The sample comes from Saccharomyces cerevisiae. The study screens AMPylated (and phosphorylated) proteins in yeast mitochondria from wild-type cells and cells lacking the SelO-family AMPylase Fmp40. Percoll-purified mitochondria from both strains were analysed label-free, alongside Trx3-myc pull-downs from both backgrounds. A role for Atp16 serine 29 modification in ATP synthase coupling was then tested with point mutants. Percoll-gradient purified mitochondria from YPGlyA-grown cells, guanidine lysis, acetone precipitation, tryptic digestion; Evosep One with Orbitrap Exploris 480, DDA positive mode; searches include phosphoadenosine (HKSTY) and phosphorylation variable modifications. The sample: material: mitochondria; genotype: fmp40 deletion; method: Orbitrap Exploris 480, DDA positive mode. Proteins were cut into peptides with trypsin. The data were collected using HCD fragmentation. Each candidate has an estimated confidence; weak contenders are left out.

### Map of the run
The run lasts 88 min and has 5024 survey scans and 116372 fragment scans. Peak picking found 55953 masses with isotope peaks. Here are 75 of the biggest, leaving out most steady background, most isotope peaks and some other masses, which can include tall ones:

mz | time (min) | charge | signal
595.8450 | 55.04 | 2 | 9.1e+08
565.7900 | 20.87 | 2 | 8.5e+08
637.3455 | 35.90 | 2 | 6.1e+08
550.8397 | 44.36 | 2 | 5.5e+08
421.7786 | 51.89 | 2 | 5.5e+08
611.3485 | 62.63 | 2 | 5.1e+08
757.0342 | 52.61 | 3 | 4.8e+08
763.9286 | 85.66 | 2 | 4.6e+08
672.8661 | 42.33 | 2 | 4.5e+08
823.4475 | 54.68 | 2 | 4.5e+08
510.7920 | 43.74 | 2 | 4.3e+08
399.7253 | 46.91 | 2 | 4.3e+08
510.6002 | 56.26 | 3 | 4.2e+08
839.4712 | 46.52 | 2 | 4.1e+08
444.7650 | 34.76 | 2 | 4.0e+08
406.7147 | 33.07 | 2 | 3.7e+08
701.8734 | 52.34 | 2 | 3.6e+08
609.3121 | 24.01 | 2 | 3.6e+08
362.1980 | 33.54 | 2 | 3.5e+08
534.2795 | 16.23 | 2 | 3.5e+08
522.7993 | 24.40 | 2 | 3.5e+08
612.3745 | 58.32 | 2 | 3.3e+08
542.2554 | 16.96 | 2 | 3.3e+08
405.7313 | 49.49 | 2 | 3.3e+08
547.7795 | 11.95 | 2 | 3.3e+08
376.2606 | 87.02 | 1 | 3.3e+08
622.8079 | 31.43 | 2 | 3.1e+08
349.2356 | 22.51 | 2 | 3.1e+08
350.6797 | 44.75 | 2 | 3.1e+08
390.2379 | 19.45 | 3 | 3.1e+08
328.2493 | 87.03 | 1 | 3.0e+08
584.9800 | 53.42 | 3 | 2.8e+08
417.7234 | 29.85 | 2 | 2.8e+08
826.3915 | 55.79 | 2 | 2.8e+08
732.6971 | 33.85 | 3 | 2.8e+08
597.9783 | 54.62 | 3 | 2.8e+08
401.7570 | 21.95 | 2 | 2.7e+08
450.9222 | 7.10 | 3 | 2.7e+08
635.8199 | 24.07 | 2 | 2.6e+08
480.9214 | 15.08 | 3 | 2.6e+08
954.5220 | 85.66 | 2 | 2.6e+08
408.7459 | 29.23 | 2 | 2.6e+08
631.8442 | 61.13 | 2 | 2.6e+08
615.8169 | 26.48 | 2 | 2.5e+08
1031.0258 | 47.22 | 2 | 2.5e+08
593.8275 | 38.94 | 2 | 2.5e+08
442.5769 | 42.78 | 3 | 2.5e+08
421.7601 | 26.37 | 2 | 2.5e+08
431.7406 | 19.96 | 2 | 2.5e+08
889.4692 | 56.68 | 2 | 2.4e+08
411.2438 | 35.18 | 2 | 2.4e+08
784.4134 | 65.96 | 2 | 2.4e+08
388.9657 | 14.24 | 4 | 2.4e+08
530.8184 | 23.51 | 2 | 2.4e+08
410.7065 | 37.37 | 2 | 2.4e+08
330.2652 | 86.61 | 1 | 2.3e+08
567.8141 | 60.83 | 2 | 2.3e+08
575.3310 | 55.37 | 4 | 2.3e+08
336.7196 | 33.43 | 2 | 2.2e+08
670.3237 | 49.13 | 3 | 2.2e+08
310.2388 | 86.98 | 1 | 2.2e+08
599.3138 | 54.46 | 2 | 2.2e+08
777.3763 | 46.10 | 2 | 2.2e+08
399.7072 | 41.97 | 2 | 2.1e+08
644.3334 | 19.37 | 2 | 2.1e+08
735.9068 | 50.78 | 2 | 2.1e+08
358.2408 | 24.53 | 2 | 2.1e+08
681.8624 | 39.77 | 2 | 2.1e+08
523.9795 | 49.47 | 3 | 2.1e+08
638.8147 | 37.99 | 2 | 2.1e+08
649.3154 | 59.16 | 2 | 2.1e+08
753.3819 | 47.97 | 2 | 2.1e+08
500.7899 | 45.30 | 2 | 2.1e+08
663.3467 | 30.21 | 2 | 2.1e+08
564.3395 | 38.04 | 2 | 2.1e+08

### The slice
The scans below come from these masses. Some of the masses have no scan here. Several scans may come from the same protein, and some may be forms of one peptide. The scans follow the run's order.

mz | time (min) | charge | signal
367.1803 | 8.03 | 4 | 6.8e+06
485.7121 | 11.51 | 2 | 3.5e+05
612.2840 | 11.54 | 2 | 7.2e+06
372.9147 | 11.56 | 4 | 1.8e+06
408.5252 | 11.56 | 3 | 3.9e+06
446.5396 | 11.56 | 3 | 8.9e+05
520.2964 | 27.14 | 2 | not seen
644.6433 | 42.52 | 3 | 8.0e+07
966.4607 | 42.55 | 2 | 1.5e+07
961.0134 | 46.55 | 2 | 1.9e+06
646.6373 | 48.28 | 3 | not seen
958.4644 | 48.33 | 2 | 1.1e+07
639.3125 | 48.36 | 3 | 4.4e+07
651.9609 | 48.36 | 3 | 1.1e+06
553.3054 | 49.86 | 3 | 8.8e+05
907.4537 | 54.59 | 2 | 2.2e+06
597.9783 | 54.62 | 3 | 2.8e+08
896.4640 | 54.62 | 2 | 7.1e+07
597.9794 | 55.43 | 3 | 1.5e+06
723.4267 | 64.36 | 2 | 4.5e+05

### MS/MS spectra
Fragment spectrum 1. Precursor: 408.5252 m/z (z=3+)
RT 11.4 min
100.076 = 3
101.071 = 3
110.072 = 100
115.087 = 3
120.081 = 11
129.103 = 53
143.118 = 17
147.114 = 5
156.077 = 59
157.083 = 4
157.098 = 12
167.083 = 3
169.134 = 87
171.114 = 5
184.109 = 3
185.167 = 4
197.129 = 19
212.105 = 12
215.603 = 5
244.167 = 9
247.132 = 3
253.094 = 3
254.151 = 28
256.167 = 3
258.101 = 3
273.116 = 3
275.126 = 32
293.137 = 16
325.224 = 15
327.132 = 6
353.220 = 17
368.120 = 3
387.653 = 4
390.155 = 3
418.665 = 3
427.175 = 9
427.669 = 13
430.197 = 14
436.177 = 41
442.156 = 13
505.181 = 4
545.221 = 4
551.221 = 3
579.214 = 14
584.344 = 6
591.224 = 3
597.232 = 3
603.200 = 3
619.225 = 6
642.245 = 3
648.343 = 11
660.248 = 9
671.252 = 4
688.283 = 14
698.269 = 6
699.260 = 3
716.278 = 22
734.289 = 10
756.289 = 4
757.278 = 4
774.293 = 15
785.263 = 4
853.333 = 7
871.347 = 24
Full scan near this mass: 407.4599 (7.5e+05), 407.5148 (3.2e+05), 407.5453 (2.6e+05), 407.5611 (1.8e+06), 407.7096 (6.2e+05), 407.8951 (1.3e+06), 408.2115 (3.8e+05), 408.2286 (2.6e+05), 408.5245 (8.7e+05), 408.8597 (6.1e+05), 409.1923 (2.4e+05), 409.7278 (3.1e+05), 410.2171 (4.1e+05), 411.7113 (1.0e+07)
Rank 1: PVGVPNDDHHH, 0.99
What each peak is: 110.07 imm. H, 129.10 int(VG-28), 156.08 y1, 157.08 y1 13C, 157.10 int(VG), 169.13 a2, 184.11 int(PN-28), 197.13 b2, 212.11 int(PN), 215.60 y3^2, 253.09 int(DH), 254.15 b3, 256.17 int(VGV), 273.12 y4^2, 275.13 y2-18, 293.14 y2, 325.22 a4, 327.13 int(PND), 353.22 b4, 368.12 int(DDH), 387.65 y6^2, 390.16 int(DHH), 427.18 y7-18^2, 430.20 y3, 436.18 y7^2, 442.16 int(PNDD), 505.18 int(DDHH), 545.22 y4, 579.21 int(PNDDH), 642.25 y5-18, 660.25 y5, 716.28 int(PNDDHH), 756.29 y6-18, 774.29 y6, 853.33 y7-18, 871.35 y7

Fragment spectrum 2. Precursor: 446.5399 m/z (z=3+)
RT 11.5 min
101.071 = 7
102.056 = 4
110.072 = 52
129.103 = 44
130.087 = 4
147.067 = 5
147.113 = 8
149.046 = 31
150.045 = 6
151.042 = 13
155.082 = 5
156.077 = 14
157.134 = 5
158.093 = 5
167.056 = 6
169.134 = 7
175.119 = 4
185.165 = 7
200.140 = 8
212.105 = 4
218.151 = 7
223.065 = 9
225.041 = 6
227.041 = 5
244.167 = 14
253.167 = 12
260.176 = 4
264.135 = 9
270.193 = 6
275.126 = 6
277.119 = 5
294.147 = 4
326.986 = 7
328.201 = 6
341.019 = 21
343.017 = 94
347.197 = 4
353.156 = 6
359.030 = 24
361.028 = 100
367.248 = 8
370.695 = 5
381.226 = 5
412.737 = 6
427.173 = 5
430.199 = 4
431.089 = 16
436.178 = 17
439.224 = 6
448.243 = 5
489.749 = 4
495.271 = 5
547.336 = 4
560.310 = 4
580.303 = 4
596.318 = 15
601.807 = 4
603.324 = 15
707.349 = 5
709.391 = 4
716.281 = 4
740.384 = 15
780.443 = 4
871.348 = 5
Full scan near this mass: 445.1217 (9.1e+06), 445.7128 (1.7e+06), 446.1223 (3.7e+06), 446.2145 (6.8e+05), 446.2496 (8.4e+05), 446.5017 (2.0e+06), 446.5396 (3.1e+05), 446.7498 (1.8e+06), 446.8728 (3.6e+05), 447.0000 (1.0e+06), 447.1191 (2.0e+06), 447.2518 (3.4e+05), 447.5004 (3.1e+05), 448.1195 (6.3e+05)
Rank 1: NPVGVPNDDHHH, 0.35
What each peak is: 110.07 imm. H, 156.08 y1, 212.11 b2, 275.13 y2-18, 294.15 b3-17, 427.17 y7-18^2, 430.20 y3, 436.18 y7^2, 871.35 y7

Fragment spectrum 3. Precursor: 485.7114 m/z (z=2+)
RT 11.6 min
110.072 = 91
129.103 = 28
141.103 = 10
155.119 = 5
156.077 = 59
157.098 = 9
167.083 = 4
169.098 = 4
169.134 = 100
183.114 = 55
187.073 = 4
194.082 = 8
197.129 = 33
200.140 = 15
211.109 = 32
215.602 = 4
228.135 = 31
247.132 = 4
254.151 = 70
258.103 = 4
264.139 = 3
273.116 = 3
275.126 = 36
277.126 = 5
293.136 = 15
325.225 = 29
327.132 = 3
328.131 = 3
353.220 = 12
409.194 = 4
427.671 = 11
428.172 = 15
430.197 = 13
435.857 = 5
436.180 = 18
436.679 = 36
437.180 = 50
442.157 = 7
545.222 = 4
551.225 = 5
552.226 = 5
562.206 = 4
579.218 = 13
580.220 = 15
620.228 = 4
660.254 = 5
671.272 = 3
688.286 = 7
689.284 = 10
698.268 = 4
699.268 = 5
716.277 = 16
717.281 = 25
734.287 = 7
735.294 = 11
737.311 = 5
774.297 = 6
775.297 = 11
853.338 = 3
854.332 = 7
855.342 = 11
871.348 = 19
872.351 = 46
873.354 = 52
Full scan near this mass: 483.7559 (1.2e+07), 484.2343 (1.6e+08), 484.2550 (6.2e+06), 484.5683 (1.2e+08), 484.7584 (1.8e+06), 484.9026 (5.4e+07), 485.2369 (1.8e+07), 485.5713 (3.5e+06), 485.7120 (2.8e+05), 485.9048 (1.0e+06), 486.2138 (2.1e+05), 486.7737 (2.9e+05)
Against scan 1, the neutral mass is about 253.15 Da lighter. Recurring here: scan 1's y2, y3, y4, y4^2, y5, y6, y7 and y7^2.
Rank 1: VPNDDHHH, 0.99
What each peak is: 110.07 imm. H, 156.08 y1, 169.13 a2, 197.13 b2, 273.12 y4^2, 275.13 y2-18, 293.14 y2, 327.13 int(PND), 430.20 y3, 436.18 y7^2, 442.16 int(PNDD), 545.22 y4, 579.22 int(PNDDH), 660.25 y5, 716.28 int(PNDDHH), 774.30 y6, 853.34 y7-18, 854.33 y7-17, 871.35 y7

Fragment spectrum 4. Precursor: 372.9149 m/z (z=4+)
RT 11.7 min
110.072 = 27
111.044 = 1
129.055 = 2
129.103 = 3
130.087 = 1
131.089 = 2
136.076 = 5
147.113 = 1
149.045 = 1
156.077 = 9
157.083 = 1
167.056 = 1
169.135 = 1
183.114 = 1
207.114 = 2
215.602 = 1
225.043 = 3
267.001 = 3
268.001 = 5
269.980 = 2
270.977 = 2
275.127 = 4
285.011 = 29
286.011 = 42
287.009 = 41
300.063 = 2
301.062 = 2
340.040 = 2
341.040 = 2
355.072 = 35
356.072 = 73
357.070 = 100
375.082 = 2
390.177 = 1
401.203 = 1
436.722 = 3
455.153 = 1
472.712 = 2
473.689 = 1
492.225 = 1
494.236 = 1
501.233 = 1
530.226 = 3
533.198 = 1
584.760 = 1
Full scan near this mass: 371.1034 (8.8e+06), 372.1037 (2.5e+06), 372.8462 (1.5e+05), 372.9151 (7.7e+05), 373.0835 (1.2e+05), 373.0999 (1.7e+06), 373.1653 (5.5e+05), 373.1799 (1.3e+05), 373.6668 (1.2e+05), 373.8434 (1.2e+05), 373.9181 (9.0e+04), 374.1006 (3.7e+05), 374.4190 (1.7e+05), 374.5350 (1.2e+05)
Rank 1: no reliable match

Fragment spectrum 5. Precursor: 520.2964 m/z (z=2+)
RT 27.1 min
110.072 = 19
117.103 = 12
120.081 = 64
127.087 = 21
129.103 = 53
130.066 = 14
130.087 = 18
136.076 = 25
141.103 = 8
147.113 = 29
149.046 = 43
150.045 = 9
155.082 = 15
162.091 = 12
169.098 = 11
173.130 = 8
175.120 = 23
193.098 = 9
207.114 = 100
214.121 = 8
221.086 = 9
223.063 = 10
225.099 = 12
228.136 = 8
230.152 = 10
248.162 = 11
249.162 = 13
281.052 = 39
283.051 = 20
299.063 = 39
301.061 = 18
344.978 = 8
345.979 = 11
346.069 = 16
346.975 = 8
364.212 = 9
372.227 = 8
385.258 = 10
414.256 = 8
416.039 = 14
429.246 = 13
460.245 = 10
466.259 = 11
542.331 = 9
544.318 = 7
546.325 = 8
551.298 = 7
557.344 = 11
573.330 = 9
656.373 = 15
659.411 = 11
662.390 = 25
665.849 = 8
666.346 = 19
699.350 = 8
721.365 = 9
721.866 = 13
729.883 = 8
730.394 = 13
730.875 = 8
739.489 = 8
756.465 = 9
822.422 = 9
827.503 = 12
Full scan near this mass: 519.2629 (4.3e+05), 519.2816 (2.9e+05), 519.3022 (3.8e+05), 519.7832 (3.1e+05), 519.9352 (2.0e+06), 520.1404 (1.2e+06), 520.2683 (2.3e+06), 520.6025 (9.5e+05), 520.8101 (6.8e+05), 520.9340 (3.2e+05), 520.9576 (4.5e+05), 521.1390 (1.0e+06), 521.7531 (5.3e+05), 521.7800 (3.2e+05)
Rank 1: GPETLIGPGAK, 0.90
What each peak is: 127.09 a2, 129.10 y1-18, 130.09 y1-17, 147.11 y1, 155.08 b2, 372.23 y4, 429.25 y5, 542.33 y6, 756.47 y8

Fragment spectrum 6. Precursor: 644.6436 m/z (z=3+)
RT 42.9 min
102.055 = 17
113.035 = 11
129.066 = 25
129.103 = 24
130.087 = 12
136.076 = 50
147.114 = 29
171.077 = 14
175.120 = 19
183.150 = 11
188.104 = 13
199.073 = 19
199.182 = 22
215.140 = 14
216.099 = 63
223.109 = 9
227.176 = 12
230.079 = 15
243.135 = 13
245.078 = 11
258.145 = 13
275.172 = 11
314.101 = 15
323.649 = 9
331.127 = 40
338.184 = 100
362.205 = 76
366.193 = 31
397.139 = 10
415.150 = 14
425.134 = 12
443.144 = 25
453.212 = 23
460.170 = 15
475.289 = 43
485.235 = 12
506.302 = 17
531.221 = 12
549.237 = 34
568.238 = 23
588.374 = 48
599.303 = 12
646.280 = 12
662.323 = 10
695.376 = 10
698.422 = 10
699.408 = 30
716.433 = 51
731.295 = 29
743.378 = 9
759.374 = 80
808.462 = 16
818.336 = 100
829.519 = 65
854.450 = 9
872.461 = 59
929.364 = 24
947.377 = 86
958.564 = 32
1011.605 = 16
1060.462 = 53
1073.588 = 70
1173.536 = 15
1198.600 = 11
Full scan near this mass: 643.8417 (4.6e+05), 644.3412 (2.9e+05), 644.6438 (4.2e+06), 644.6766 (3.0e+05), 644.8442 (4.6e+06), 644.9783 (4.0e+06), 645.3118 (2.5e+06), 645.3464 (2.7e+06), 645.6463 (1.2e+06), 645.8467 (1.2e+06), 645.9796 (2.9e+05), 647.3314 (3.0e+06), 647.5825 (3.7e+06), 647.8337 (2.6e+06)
Rank 1: GTM[+15.9949]KDPIIIESYDDYR, 0.99
What each peak is: 102.06 imm. E, 136.08 imm. Y, 175.12 y1, 199.18 int(II-28), 215.14 int(IE-28), 227.18 int(II), 243.14 int(IE), 323.65 b6^2, 338.18 y2, 453.21 y3, 485.24 b5-64, 531.22 b5-18, 549.24 b5, 568.24 y4, 695.38 b7-64, 731.30 y5, 759.37 b7, 808.46 b8-64, 818.34 y6, 854.45 b8-18, 872.46 b8, 929.36 y7-18, 947.38 y7, 1060.46 y8, 1173.54 y9

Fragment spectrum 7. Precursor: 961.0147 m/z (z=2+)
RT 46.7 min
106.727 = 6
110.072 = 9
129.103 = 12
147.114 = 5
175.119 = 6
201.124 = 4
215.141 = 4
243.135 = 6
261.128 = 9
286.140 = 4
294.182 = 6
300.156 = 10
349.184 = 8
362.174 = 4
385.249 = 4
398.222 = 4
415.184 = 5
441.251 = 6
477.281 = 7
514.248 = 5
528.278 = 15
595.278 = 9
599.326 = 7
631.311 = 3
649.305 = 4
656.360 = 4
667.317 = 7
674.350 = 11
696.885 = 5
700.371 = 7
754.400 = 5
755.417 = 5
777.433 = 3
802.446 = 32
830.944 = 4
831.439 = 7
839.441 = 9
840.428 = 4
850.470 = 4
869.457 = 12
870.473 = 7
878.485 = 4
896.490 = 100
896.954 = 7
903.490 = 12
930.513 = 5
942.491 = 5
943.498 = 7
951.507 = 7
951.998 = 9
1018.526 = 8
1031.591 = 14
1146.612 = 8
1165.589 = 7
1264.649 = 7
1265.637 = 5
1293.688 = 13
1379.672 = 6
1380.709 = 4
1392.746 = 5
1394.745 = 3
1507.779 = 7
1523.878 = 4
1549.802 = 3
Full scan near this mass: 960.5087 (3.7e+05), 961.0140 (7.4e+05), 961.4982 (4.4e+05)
Rank 1: LEGIDVFDTKPLDSSRK at M+1, 0.99
What each peak is: 129.10 y1-18, 147.11 y1, 215.14 a2, 243.14 b2, 286.14 int(GID), 300.16 b3, 362.17 int(DVF), 415.18 int(EGID), 477.28 y4, 528.28 b5, 656.36 b12-17^2, 696.89 y12^2, 754.40 y13^2, 802.45 y7, 830.94 y15-17^2, 831.44 y15-17^2 13C, 839.44 y15^2, 951.51 precursor-18^2, 952.00 precursor-17^2, 1031.59 y9, 1146.61 y10, 1293.69 y11, 1392.75 y12, 1507.78 y13

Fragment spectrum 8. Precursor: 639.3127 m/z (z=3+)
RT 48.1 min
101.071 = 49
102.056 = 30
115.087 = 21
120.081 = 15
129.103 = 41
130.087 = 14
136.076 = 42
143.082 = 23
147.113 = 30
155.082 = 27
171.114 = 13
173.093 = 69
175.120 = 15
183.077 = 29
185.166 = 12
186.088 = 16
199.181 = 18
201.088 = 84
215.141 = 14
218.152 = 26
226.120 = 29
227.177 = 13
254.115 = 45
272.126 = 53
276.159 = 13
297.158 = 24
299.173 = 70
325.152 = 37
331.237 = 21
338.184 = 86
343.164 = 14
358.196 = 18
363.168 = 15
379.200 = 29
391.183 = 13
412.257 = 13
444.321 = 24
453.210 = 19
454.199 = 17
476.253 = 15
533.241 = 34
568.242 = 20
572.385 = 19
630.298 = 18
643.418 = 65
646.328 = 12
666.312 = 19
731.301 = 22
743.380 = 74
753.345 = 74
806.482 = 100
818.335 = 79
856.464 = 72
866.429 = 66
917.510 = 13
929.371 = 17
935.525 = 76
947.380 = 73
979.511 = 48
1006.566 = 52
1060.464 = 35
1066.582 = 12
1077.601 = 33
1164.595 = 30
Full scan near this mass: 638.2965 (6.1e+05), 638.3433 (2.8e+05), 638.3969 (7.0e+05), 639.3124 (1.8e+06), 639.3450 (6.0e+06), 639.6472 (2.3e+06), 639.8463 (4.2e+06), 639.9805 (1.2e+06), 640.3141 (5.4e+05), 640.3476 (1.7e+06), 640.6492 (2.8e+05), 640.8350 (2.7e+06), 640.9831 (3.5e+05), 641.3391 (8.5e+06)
Against scan 6, this peptide measures about 15.99 Da lighter. Recurring here: scan 6's y1, y2, y3, y4, y5, y6, y7 and y8. Shifted by that mass: that scan's b5 to 533.24, b7 to 743.38, b8 to 856.46.
Rank 1: GTMKDPIIIESYDDYR, 0.99
What each peak is: 102.06 imm. E, 136.08 imm. Y, 175.12 y1, 338.18 y2, 453.21 y3, 533.24 b5, 568.24 y4, 630.30 b6, 731.30 y5, 743.38 b7, 818.34 y6, 856.46 b8, 929.37 y7-18, 947.38 y7, 1060.46 y8
Apparently also in the isolation window: IGQLLSFQDEK, 2+, precursor 639.34. Ions: 147.11 y1, 171.11 b2, 276.16 y2, 299.17 b3, 391.18 y3, 412.26 b4, 666.31 y5, 753.35 y6, 866.43 y7, 979.51 y8, 1164.60 y10

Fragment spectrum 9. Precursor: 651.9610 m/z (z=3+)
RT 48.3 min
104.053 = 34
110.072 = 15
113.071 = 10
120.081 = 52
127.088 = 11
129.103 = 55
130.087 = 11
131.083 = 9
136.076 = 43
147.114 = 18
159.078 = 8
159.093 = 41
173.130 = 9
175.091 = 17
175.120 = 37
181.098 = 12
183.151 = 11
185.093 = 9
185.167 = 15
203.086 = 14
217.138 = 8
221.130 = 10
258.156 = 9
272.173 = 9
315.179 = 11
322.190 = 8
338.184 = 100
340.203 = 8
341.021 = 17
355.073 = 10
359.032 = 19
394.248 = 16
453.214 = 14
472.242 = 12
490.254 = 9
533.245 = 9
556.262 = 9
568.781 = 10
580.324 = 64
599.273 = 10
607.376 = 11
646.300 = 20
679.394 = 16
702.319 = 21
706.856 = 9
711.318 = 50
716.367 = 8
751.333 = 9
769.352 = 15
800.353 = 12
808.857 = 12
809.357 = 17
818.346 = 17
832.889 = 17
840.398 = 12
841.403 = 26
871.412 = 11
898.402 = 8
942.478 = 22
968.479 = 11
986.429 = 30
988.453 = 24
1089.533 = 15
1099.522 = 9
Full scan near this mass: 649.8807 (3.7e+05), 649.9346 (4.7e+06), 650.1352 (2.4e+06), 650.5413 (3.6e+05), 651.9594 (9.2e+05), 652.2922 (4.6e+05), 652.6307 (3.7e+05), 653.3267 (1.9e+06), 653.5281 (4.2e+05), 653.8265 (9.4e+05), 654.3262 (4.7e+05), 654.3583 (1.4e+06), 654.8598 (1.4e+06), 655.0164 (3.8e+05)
Rank 1: GTMKDPIIIESYDDYR, carrying a calcium ion in place of two protons (+37.947 Da) at an undetermined site, 0.40
What each peak is: 104.05 imm. M, 131.08 a2, 136.08 imm. Y, 159.08 b2, 175.12 y1, 338.18 y2, 453.21 y3, 533.25 b5, 568.78 b10^2, 599.27 y14^3, 646.30 precursor-17^3, 702.32 y11-18^2, 711.32 y11^2, 751.33 b13^2, 800.35 b14-17^2, 808.86 b14^2, 809.36 b14^2 13C, 818.35 y6, 832.89 y13^2, 898.40 y14^2

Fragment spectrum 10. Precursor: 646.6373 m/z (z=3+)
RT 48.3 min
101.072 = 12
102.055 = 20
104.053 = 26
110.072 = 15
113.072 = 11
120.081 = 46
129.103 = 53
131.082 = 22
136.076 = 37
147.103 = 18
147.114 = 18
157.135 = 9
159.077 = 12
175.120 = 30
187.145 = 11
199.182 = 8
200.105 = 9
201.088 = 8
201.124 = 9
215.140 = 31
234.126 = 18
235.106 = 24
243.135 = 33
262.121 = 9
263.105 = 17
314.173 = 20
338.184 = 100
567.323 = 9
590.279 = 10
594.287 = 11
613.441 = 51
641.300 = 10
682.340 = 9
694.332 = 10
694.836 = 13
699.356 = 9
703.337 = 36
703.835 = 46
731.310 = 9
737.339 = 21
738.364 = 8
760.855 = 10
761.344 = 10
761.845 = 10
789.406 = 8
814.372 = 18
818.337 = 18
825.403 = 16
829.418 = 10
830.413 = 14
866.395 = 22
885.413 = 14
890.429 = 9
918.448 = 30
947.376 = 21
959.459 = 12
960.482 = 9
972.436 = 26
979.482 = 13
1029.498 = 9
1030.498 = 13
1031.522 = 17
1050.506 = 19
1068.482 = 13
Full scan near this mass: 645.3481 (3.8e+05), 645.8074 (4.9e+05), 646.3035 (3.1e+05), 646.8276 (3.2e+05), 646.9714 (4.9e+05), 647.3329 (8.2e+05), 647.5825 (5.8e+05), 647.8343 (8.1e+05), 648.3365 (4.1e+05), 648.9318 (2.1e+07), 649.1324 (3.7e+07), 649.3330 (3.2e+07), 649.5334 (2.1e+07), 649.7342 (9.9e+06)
Rank 1: GTMKDPIIIESYDDYR, carrying a sodium ion in place of a proton (+21.982 Da) at an undetermined site, 0.40
What each peak is: 102.06 imm. E, 104.05 imm. M, 131.08 a2, 136.08 imm. Y, 159.08 b2, 175.12 y1, 262.12 a3, 338.18 y2, 731.31 y5, 760.86 y12^2, 818.34 y6, 890.43 y14^2, 947.38 y7

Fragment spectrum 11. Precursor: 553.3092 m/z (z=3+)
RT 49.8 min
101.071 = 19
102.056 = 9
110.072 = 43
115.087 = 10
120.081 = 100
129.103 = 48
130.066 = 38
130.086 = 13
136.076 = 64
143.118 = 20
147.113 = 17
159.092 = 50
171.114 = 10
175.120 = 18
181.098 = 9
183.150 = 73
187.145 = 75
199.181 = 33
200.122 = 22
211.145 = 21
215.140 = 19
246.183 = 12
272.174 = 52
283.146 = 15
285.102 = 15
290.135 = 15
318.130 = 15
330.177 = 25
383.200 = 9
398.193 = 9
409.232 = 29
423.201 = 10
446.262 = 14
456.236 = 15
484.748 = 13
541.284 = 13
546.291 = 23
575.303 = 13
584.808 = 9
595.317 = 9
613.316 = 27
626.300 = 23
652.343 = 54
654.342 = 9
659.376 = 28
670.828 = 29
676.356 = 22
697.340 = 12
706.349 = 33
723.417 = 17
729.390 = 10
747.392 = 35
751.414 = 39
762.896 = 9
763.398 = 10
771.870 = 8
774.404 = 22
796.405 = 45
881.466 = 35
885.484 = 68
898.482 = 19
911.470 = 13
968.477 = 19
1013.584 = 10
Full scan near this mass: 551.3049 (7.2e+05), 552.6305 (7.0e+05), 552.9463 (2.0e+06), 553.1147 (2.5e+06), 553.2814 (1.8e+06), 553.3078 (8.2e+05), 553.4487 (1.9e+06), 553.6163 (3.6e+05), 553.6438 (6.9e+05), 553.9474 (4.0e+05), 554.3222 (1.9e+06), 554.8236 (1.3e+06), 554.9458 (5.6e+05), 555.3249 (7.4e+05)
Rank 1: TIMWLKPTVNEVAR, 0.35
What each peak is: 102.06 imm. E, 159.09 imm. W, 175.12 y1, 187.15 a2, 215.14 b2, 885.48 y8, 1013.58 y9

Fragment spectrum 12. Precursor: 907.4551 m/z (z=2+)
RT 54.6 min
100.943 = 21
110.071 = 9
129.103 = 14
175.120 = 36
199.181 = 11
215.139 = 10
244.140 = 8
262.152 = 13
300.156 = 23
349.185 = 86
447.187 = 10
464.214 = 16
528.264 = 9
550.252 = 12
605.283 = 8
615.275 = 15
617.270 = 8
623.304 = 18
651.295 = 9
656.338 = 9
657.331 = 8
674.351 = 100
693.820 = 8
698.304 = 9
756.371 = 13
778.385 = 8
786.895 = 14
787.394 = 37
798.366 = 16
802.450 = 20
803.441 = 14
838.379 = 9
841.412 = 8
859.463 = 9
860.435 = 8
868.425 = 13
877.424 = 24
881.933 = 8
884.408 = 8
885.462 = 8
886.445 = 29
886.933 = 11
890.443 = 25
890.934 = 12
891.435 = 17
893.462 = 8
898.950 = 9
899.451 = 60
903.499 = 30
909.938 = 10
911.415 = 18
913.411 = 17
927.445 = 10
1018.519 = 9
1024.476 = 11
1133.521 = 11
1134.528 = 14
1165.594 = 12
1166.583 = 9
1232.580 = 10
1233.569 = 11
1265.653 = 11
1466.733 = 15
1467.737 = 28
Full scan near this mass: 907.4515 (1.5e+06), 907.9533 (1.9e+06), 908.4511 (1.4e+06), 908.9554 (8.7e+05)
Rank 1: LEGIDVFDTKPLDSSR plus a sodium ion in place of a proton (+21.982 Da), site not determined, 0.90
What each peak is: 175.12 y1, 215.14 a2, 244.14 y2-18, 262.15 y2, 300.16 b3, 349.19 y3, 447.19 y4-17, 464.21 y4, 550.25 b5, 656.34 y6-18, 657.33 y6-17, 674.35 y6, 778.39 b7-18, 802.45 y7, 898.95 precursor-17^2, 903.50 y8, 911.42 b8, 1018.52 y9, 1165.59 y10

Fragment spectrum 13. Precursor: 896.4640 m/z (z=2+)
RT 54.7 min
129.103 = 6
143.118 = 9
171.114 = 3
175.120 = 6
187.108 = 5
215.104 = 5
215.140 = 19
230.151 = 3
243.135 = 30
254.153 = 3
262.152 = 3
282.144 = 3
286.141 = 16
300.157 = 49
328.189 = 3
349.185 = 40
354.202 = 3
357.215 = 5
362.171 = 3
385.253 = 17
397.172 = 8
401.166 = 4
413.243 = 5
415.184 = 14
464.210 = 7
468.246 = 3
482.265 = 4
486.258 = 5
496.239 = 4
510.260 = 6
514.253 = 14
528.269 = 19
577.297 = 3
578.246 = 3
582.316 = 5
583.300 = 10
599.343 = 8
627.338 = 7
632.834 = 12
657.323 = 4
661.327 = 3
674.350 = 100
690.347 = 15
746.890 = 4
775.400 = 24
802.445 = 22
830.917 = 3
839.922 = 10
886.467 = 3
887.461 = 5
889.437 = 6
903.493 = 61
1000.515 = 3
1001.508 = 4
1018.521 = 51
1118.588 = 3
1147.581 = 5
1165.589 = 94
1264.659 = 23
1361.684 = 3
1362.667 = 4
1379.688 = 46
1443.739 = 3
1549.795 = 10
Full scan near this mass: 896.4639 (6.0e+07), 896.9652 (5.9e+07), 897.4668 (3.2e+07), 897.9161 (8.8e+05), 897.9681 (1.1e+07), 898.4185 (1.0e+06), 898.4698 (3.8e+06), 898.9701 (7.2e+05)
Against scan 12, this peptide measures about 21.98 Da lighter. Shared peaks include scan 12's y2, y3, y4, y6, y7, y8, y9 and y10. Moved by the same mass: that scan's b5 to 528.27, b8 to 889.44.
Rank 1: LEGIDVFDTKPLDSSR, 0.99
What each peak is: 143.12 int(GI-28), 171.11 int(GI), 175.12 y1, 187.11 int(DV-28), 215.10 int(DV), 215.14 a2, 230.15 int(TK), 243.14 b2, 262.15 y2, 282.14 b3-18, 286.14 int(GID), 300.16 b3, 328.19 int(IDV), 349.19 y3, 362.17 int(DVF), 413.24 b4, 415.18 int(EGID), 464.21 y4, 510.26 b5-18, 528.27 b5, 577.30 y5, 583.30 y10^2, 599.34 a6, 627.34 b6, 632.83 y11^2, 657.32 y6-17, 674.35 y6, 690.35 y12^2, 746.89 y13^2, 775.40 y14^2, 802.45 y7, 830.92 y15-18^2, 839.92 y15^2, 886.47 y8-17, 887.46 precursor-18^2, 889.44 b8, 903.49 y8, 1000.52 y9-18, 1018.52 y9, 1118.59 b10, 1147.58 y10-18, 1165.59 y10, 1264.66 y11, 1361.68 y12-18, 1362.67 y12-17, 1379.69 y12, 1443.74 b13, 1549.80 y14

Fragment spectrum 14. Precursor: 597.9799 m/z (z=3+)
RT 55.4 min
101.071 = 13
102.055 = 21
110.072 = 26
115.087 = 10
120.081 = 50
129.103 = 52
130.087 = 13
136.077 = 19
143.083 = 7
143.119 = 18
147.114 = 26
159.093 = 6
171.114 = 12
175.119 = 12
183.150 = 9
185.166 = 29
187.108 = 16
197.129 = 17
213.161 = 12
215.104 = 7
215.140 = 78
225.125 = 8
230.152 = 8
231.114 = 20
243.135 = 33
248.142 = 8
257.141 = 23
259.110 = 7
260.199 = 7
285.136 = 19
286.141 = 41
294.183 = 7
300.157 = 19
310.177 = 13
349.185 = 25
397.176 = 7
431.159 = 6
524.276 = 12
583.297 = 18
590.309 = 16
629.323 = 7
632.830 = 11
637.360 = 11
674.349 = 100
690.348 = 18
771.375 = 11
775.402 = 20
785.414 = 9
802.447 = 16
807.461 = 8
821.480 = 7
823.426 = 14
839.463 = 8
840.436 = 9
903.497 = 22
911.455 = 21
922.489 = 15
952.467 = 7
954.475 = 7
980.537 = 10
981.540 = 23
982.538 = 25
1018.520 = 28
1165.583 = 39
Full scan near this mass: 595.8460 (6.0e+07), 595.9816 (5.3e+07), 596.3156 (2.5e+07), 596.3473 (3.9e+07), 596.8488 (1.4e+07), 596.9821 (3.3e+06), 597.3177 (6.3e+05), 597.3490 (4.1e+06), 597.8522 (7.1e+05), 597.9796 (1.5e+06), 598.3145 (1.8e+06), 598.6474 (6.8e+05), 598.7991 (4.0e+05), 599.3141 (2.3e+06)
The same neutral mass as scan 13, at another charge. The peaks in common include that scan's y7, y8, y9, y10, y10^2, y11^2, y12^2 and y14^2.
Rank 1: LEGIDVFDTKPLDSSR, 0.99
What each peak is: 102.06 imm. E, 120.08 imm. F, 143.12 int(GI-28), 171.11 int(GI), 175.12 y1, 187.11 int(DV-28), 215.10 int(DV), 215.14 a2, 225.13 b2-18, 230.15 int(TK), 243.14 b2, 286.14 int(GID), 300.16 b3, 349.19 y3, 583.30 y10^2, 632.83 y11^2, 674.35 y6, 690.35 y12^2, 775.40 y14^2, 785.41 y7-17, 802.45 y7, 903.50 y8, 1018.52 y9, 1165.58 y10

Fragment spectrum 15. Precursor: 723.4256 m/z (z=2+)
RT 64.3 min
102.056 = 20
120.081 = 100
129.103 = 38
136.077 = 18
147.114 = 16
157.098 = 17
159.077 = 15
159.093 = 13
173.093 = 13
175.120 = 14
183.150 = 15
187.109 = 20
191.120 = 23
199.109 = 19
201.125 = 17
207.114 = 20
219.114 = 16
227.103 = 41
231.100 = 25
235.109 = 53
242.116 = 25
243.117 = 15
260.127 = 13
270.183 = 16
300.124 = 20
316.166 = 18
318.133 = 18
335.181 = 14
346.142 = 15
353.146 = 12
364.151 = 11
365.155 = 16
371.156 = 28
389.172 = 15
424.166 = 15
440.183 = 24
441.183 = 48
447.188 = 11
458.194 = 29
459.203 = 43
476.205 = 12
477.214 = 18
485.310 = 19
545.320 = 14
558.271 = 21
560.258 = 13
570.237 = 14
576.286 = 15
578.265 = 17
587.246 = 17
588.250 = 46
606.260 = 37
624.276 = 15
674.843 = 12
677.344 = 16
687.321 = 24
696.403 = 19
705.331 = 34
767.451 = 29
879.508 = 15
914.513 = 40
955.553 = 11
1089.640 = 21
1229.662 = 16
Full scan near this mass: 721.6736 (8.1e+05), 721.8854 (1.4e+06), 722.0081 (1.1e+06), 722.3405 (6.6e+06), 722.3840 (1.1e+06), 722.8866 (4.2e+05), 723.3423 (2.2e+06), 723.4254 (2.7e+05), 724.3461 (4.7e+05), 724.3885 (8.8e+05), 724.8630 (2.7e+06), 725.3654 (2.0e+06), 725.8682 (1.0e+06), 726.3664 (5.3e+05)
Rank 1: GVISPIQAYVTIGK, 0.90
What each peak is: 129.10 a2, 136.08 imm. Y, 147.11 y1, 157.10 b2, 187.11 y2-17, 270.18 b3, 545.32 y10^2, 879.51 y8, 1089.64 y10

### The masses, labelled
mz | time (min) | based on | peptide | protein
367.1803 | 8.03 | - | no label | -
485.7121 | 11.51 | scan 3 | VPNDDHHH | COX4
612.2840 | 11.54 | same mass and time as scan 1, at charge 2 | PVGVPNDDHHH | COX4
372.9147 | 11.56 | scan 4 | no label | -
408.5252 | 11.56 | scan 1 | PVGVPNDDHHH | COX4
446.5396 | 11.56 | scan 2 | NPVGVPNDDHHH (only a guess) | COX4, if the peptide is right
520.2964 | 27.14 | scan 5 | GPETLIGPGAK | COX4
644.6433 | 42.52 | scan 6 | GTM[+15.9949]KDPIIIESYDDYR | COX4
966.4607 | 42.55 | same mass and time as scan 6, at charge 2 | GTM[+15.9949]KDPIIIESYDDYR | COX4
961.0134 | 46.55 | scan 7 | LEGIDVFDTKPLDSSRK at M+1 | COX4
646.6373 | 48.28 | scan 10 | GTMKDPIIIESYDDYR plus a sodium ion in place of a proton (+21.982 Da), site not determined (only a guess) | COX4, if the peptide is right
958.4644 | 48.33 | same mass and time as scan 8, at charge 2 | GTMKDPIIIESYDDYR | COX4
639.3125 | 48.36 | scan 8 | GTMKDPIIIESYDDYR | COX4
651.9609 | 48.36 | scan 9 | GTMKDPIIIESYDDYR and a calcium ion in place of two protons (+37.947 Da), position not fixed by the fragments (only a guess) | COX4, if the peptide is right
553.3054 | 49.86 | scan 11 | TIMWLKPTVNEVAR (only a guess) | COX4, if the peptide is right
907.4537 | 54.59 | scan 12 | LEGIDVFDTKPLDSSR and a sodium ion in place of a proton (+21.982 Da), position not fixed by the fragments | COX4
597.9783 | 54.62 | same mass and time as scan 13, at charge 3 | LEGIDVFDTKPLDSSR | COX4
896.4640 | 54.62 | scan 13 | LEGIDVFDTKPLDSSR | COX4
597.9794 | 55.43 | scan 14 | LEGIDVFDTKPLDSSR | COX4
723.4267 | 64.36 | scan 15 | GVISPIQAYVTIGK | PET130

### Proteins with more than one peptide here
- Scans 1, 3, 5, 6, 7, 8, 12, 13 and 14: 6 peptides of Cytochrome c oxidase subunit 4, mitochondrial (COX4, P04037). These scans cover residues 42-52, 75-107 and 145-155 of its 155 residues. Scans 2, 9, 10 and 11 may belong here too.